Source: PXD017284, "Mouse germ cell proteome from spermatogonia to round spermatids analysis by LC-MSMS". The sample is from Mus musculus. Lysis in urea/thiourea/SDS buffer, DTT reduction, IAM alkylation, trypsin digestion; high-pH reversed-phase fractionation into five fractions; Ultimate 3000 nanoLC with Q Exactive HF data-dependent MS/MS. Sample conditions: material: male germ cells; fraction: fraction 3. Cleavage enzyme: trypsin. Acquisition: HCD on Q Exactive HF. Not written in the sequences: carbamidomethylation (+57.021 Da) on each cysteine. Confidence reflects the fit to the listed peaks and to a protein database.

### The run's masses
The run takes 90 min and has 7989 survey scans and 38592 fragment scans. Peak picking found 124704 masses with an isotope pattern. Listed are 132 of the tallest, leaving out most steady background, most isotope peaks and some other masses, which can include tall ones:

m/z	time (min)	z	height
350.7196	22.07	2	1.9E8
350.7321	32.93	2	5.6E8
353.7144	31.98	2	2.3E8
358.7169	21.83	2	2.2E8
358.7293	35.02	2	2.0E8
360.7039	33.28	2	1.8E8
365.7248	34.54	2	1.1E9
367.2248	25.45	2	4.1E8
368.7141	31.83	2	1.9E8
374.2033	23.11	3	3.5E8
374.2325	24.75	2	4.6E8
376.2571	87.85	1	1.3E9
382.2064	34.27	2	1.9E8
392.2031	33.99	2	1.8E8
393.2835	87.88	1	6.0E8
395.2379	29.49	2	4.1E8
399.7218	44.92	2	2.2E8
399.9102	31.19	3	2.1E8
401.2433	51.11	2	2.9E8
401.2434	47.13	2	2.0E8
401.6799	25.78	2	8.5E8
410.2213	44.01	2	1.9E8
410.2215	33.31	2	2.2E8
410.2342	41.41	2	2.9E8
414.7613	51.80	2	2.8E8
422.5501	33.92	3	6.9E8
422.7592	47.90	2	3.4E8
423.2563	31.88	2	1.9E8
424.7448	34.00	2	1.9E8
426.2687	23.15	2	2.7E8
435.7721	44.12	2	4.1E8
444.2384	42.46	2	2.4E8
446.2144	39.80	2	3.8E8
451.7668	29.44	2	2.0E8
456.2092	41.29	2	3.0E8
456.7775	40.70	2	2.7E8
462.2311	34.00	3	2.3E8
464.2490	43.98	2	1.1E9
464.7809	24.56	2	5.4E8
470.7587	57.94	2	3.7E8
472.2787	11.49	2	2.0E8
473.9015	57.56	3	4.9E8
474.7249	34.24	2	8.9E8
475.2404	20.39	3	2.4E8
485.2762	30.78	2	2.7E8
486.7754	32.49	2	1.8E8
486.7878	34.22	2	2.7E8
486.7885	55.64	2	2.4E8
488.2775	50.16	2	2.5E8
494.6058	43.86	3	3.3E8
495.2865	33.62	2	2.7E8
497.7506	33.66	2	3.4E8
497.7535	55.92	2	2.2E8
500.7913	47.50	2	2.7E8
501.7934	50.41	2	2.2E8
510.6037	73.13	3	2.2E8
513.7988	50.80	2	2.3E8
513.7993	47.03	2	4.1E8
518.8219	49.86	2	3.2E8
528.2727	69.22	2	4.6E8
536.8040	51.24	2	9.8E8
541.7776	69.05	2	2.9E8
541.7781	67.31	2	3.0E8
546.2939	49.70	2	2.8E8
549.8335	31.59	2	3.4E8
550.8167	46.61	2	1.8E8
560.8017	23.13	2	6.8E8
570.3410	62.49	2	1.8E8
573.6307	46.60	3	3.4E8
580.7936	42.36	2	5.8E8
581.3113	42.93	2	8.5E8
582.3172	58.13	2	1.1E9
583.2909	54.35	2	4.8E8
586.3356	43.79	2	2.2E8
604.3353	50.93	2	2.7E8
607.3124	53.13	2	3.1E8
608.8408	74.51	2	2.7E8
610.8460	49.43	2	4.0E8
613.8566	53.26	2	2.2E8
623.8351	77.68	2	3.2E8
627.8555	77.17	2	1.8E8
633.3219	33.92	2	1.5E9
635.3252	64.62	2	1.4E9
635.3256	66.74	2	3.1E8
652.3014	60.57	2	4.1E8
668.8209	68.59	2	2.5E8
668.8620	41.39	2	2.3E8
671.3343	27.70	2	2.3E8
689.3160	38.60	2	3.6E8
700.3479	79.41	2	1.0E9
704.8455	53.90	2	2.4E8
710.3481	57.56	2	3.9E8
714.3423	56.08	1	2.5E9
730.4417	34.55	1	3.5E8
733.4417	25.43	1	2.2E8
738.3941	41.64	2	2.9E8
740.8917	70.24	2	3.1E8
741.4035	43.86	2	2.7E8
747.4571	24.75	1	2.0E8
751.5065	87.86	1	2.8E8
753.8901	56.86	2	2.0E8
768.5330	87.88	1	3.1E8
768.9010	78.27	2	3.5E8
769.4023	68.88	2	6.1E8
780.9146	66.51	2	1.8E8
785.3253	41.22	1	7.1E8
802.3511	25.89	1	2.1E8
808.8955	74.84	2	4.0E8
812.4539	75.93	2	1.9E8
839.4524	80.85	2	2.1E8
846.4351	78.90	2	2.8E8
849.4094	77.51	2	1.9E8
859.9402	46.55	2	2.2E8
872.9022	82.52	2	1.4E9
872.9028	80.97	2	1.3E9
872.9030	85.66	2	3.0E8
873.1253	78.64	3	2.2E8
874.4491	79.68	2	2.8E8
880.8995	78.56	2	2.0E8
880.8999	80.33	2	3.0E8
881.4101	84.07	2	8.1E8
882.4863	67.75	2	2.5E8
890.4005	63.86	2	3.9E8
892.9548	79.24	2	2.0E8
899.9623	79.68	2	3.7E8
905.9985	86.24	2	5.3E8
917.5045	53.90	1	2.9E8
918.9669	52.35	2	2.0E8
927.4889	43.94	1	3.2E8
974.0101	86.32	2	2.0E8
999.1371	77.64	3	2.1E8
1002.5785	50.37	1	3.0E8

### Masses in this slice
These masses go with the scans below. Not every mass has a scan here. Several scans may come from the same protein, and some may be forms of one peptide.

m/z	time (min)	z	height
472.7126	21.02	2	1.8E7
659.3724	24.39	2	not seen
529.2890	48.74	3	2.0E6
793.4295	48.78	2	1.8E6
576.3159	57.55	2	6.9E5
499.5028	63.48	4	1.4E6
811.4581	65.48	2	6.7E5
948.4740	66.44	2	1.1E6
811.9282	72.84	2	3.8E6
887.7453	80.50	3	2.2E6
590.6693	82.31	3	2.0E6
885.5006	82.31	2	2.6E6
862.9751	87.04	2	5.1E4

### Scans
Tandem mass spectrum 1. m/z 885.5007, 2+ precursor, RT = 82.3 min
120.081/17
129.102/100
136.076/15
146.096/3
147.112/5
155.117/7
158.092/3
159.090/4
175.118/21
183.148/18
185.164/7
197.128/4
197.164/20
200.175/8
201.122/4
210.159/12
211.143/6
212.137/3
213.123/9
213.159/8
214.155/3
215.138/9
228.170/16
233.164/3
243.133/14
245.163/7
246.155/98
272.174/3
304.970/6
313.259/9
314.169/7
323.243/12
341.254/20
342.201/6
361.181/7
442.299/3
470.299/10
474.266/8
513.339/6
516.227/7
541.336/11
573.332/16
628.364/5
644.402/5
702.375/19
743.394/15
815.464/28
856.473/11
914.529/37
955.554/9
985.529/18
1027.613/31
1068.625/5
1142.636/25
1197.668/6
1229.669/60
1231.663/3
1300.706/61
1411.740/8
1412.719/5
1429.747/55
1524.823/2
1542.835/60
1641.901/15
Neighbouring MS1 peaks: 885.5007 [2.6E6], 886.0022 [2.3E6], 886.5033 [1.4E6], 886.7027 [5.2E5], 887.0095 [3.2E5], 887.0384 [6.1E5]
Top candidate: KVIEASDIVLEVLDAR, probability 99%
Peaks accounted for: 158.092: y1-NH3, 175.118: y1, 185.164: int. VI-CO, 200.175: a2, 210.159: b2-H2O, 211.143: b2-NH3, 213.159: int. VI, 215.138: int. IE-CO, 228.170: b2, 243.133: int. IE, 246.155: y2, 313.259: a3, 314.169: int. IEA, 323.243: b3-H2O, 341.254: b3, 342.201: int. VIE, 361.181: y3, 442.299: a4, 470.299: b4, 474.266: y4, 513.339: a5, 541.336: b5, 573.332: y5, 628.364: b6, 702.375: y6, 743.394: b7, 815.464: y7, 856.473: b8, 914.529: y8, 1027.613: y9, 1068.625: b10, 1142.636: y10, 1197.668: b11, 1229.669: y11, 1300.706: y12, 1411.740: y13-H2O, 1412.719: y13-NH3, 1429.747: y13, 1542.835: y14, 1641.901: y15

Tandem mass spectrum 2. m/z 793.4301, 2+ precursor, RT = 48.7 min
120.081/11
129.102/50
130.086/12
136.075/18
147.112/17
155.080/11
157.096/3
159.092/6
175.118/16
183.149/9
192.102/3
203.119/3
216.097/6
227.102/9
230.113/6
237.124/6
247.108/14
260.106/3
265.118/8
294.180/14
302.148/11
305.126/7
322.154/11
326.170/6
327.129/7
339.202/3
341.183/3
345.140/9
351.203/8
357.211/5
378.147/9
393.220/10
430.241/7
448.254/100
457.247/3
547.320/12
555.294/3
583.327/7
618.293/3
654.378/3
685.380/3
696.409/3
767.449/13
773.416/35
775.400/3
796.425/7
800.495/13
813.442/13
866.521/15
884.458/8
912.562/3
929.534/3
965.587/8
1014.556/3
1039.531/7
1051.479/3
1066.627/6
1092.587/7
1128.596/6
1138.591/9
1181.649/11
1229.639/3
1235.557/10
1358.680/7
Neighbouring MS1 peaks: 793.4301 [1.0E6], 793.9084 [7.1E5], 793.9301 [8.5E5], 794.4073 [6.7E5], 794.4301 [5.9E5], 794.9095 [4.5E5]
Top candidate: KVETNLQPEVPGFK, probability 99%
Peaks accounted for: 120.081: Imm-F, 129.102: y1-H2O, 130.086: y1-NH3, 147.112: y1, 155.080: int. PG, 216.097: int. TN, 227.102: int. PE, 294.180: y2, 302.148: int. PGF, 326.170: int. PEV, 327.129: int. ETN-H2O, 339.202: b3-H2O, 345.140: int. ETN, 351.203: y3, 357.211: b3, 430.241: y4-H2O, 448.254: y4, 547.320: y5, 685.380: b6, 773.416: y7, 796.425: b7-NH3, 813.442: b7, 884.458: y8-NH3, 1014.556: y9, 1039.531: b9, 1128.596: y10, 1138.591: b10, 1229.639: y11, 1358.680: y12

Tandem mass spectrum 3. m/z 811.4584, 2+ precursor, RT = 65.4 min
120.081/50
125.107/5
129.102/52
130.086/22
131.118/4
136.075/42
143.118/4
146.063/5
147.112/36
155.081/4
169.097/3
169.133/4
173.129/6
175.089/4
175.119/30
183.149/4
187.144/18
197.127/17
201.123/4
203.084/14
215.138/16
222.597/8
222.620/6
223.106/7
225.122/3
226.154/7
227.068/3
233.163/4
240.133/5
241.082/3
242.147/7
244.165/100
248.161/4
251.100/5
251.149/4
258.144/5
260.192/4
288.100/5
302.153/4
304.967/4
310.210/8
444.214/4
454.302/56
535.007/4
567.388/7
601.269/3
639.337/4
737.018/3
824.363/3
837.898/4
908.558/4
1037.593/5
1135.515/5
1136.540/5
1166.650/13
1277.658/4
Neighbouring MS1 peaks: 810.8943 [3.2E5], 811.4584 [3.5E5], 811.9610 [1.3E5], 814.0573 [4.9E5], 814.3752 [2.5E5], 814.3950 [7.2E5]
Top candidate: LTLQEENQVIPLPK, probability 99%
Peaks accounted for: 129.102: y1-H2O, 130.086: y1-NH3, 147.112: y1, 187.144: a2, 197.127: b2-H2O, 215.138: b2, 226.154: y2-H2O, 242.147: int. LQ, 244.165: y2, 310.210: b3-H2O, 454.302: y4, 567.388: y5, 639.337: y11-NH3++, 908.558: y8, 1037.593: y9, 1166.650: y10, 1277.658: y11-NH3

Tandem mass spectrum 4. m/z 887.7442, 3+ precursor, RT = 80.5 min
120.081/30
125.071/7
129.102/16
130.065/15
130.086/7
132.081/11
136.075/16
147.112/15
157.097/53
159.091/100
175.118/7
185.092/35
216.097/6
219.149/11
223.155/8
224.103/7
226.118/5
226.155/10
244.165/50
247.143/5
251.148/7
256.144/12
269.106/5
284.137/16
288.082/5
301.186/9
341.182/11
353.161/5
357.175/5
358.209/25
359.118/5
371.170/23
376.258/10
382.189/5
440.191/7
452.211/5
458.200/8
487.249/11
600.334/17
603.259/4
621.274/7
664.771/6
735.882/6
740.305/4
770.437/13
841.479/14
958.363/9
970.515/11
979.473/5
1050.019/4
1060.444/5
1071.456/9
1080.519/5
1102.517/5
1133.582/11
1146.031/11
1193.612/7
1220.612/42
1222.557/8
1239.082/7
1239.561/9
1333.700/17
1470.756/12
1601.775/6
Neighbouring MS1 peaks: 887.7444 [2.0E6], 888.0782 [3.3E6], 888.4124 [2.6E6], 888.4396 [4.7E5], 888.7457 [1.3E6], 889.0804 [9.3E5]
Top candidate: SPWSMDENLMHISYEAGILENPK, probability 99%
Peaks accounted for: 129.102: y1-H2O, 130.086: y1-NH3, 136.075: Imm-Y, 147.112: y1, 157.097: a2, 159.091: Imm-W, 185.092: b2, 223.155: int. HI-CO, 226.155: y2-H2O, 244.165: y2, 251.148: int. HI, 256.144: int. PW-CO, 269.106: int. MH, 284.137: int. PW, 341.182: y3-NH3, 353.161: b3-H2O, 357.175: int. ENL, 358.209: y3, 359.118: int. DEN, 371.170: b3, 382.189: int. LMH, 440.191: b4-H2O, 458.200: b4, 487.249: y4, 600.334: y5, 664.771: b11++, 735.882: y13++, 770.437: y7, 841.479: y8, 970.515: y9, 979.473: y17++, 1060.444: b9, 1102.517: y19++, 1133.582: y10, 1146.031: y20++, 1220.612: y11, 1239.082: y21++, 1333.700: y12, 1470.756: y13, 1601.775: y14

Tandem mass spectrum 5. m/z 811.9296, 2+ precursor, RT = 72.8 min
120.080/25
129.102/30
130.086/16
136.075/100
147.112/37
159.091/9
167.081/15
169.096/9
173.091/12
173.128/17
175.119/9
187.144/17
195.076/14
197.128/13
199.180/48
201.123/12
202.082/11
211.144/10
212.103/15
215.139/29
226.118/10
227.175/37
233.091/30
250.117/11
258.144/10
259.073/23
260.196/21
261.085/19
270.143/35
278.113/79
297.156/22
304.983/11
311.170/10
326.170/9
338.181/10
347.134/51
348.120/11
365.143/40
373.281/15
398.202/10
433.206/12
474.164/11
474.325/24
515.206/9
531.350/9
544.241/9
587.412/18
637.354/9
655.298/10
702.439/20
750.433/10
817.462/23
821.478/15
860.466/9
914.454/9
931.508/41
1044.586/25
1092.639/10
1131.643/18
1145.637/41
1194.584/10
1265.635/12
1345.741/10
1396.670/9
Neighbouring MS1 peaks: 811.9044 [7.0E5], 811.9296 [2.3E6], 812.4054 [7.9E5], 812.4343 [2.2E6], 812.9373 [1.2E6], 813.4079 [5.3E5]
Top candidate: YNSLTINN[Deamidated]DITLLK, probability 98%
Peaks accounted for: 129.102: y1-H2O, 130.086: y1-NH3, 136.075: Imm-Y, 147.112: y1, 173.128: int. SL-CO, 187.144: int. LT-CO, 197.128: int. LT-H2O, 199.180: int. LL-CO, 201.123: int. SL, 202.082: int. NS, 215.139: int. LT, 227.175: int. LL, 250.117: a2, 260.196: y2, 261.085: b2-NH3, 278.113: b2, 347.134: b3-H2O, 348.120: b3-NH3, 365.143: b3, 373.281: y3, 474.325: y4, 587.412: y5, 702.439: y6, 817.462: y7, 931.508: y8, 1044.586: y9, 1145.637: y10, 1345.741: y12

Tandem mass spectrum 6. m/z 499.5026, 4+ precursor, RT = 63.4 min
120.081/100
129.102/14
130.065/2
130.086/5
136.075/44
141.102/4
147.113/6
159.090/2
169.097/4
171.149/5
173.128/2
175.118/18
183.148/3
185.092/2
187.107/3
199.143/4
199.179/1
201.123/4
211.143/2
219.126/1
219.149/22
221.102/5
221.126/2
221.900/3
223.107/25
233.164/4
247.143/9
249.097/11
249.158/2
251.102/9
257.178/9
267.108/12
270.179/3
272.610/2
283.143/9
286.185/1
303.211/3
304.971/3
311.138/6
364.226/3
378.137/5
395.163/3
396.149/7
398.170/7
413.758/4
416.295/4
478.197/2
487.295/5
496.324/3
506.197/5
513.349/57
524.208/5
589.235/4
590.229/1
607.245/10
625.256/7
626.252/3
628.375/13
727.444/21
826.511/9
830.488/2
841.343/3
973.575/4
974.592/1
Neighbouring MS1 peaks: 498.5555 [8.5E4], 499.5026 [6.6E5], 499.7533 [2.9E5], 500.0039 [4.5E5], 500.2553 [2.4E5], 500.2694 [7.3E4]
Top candidate: EHEQTFSYFVVDPIKR, probability 99%
Peaks accounted for: 120.081: Imm-F, 136.075: Imm-Y, 171.149: int. VV-CO, 175.118: y1, 183.148: int. PI-CO, 199.143: int. VV, 211.143: int. PI, 219.149: int. FV-CO, 223.107: int. SY-CO, 247.143: int. FV, 249.097: b2-H2O, 251.102: int. SY, 257.178: y4++, 267.108: b2, 283.143: int. YF-CO, 286.185: y2-NH3, 303.211: y2, 311.138: int. YF, 364.226: y6++, 378.137: b3-H2O, 395.163: int. HEQ, 396.149: b3, 398.170: int. FSY, 413.758: y7++, 416.295: y3, 487.295: y8++, 496.324: y4-NH3, 506.197: b4-H2O, 513.349: y4, 524.208: b4, 607.245: b5-H2O, 625.256: b5, 628.375: y5, 727.444: y6, 826.511: y7, 841.343: b7-H2O, 973.575: y8

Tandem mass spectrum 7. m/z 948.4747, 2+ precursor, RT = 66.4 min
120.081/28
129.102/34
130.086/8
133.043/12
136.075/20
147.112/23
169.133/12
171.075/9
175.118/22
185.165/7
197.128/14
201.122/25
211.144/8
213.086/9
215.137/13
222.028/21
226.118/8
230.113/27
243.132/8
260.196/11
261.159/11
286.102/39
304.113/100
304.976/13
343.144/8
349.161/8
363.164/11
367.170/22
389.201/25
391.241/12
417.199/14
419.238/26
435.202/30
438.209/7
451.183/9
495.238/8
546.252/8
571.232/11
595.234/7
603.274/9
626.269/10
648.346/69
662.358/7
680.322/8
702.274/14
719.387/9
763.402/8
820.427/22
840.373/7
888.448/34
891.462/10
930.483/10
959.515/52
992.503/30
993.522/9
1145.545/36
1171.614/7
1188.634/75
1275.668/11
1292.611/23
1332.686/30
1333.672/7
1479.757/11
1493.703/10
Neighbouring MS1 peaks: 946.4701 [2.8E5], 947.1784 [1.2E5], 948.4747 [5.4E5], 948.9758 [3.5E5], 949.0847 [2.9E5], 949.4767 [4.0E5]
Top candidate: TSDIFGSPVTATAPLAHPN, probability 99%
Peaks accounted for: 120.081: Imm-F, 169.133: int. PV-CO, 171.075: b2-H2O, 197.128: int. PV, 201.122: int. VT, 211.144: int. PL, 213.086: y2-NH3, 230.113: y2, 261.159: int. IF, 286.102: b3-H2O, 304.113: b3, 349.161: y3-H2O, 367.170: y3, 389.201: a4, 417.199: b4, 419.238: int. PLAH, 438.209: y4, 546.252: b5-H2O, 603.274: b6-H2O, 648.346: y6, 719.387: y7, 820.427: y8, 891.462: y9, 992.503: y10, 1171.614: y12-NH3, 1188.634: y12, 1275.668: y13, 1332.686: y14, 1479.757: y15

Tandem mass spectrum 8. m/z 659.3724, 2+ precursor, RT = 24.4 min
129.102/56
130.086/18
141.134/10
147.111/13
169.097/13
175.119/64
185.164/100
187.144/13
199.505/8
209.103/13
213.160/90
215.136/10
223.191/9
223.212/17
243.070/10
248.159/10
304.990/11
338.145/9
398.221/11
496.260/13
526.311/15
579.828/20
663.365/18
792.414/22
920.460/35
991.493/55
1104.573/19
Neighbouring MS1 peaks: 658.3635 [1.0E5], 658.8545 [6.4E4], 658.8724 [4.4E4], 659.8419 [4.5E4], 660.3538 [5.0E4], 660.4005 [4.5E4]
Top candidate: VLLAQEHHTLR as its M+1 isotope, probability 99%
Peaks accounted for: 175.119: y1, 185.164: a2, 187.144: int. TL-CO, 213.160: b2, 215.136: int. TL, 496.260: y8++, 526.311: y4, 663.365: y5, 792.414: y6, 920.460: y7, 991.493: y8, 1104.573: y9

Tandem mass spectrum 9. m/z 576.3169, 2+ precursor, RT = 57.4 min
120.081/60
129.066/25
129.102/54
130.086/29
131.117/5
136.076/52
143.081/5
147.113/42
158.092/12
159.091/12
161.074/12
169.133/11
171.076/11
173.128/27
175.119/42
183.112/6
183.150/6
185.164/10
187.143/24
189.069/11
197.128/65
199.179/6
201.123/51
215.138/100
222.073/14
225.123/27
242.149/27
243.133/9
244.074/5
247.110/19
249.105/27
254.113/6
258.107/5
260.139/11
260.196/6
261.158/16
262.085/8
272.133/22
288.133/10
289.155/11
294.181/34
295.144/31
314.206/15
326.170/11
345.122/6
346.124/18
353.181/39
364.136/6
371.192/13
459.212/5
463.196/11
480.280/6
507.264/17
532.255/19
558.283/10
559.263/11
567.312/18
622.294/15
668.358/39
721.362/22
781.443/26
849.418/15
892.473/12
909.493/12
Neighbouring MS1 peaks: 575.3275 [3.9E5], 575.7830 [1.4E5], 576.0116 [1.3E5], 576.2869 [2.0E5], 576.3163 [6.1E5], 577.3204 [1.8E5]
Top candidate: EIQITSSVFK, probability 99%
Peaks accounted for: 120.081: Imm-F, 129.102: y1-H2O, 130.086: y1-NH3, 147.113: y1, 215.138: a2, 225.123: b2-H2O, 243.133: b2, 294.181: y2, 326.170: y6-NH3++, 353.181: b3-H2O, 371.192: b3, 480.280: y4, 567.312: y5, 668.358: y6, 781.443: y7, 892.473: y8-NH3, 909.493: y8
Probable co-eluting peptide: GMLQVDFANR, charge 2, m/z 575.78; its peaks: 175.119: y1, 189.069: b2, 507.264: y4, 622.294: y5, 721.362: y6, 849.418: y7

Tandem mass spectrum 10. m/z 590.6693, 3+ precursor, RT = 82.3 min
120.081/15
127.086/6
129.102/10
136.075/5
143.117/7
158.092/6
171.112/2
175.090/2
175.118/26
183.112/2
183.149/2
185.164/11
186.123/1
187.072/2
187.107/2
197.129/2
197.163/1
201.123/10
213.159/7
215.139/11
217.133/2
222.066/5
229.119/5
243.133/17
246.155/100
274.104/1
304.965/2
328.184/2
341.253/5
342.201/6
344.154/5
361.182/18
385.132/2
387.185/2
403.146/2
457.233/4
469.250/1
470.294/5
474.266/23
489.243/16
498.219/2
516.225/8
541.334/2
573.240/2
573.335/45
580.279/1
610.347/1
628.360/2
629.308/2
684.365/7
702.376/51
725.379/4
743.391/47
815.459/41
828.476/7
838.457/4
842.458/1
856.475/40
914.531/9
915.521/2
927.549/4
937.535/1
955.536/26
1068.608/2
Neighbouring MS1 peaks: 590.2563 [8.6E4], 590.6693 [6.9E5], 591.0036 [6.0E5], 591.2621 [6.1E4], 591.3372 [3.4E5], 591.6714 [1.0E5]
Same neutral mass as scan 1, in a different charge state and at about the same time. Shared peaks include that scan's y1, y2, y3, y4, y5, y6, y7 and y8.
Top candidate: KVIEASDIVLEVLDAR, probability 99%
Peaks accounted for: 158.092: y1-NH3, 175.118: y1, 185.164: int. VI-CO, 187.072: int. DA, 201.123: int. DI-CO, 213.159: int. VI, 215.139: int. IE-CO, 229.119: int. DI, 243.133: int. IE, 246.155: y2, 274.104: int. ASD, 328.184: int. DIV, 341.253: b3, 342.201: int. VIE, 344.154: y3-NH3, 361.182: y3, 387.185: int. ASDI, 403.146: int. EASD, 470.294: b4, 474.266: y4, 541.334: b5, 573.335: y5, 628.360: b6, 684.365: y6-H2O, 702.376: y6, 725.379: b7-H2O, 743.391: b7, 815.459: y7, 828.476: a8, 838.457: b8-H2O, 856.475: b8, 914.531: y8, 927.549: a9, 937.535: b9-H2O, 955.536: b9

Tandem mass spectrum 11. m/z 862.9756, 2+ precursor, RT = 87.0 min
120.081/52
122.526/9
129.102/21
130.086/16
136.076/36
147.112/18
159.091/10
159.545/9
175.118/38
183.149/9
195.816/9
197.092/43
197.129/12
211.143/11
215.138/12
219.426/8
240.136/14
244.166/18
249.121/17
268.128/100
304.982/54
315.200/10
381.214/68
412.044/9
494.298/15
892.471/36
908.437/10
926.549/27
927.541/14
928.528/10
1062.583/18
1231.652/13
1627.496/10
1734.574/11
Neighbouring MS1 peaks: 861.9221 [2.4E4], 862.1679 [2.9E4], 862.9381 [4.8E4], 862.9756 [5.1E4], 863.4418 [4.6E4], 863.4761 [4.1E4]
Top candidate: unassigned

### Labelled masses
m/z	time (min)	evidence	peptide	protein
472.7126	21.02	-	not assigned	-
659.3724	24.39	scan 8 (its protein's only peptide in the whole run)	VLLAQEHHTLR as its M+1 isotope	Fam135a (rests on one peptide)
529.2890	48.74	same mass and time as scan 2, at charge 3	KVETNLQPEVPGFK	Nol11
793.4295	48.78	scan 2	KVETNLQPEVPGFK	Nol11
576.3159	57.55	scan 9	EIQITSSVFK	Cfap300
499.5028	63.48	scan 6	EHEQTFSYFVVDPIKR	Cfap300
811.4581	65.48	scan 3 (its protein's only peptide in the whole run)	LTLQEENQVIPLPK	Predicted gene 45194 (A0A140LJG2) (rests on one peptide)
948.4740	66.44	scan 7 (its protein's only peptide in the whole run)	TSDIFGSPVTATAPLAHPN	Jpt2 (rests on one peptide)
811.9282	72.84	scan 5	YNSLTINN[Deamidated]DITLLK	Chymotrypsinogen A (P00766) of Bos taurus, a contaminant
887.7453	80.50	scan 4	SPWSMDENLMHISYEAGILENPK	Ass1
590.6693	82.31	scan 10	KVIEASDIVLEVLDAR	Gnl3
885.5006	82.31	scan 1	KVIEASDIVLEVLDAR	Gnl3
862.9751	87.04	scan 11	not assigned	-

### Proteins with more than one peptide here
- Scans 6 and 9: 2 peptides of Cilia- and flagella-associated protein 300 (Cfap300, Q8CC70). These scans cover residues 212-221 and 237-252 of its 267 residues.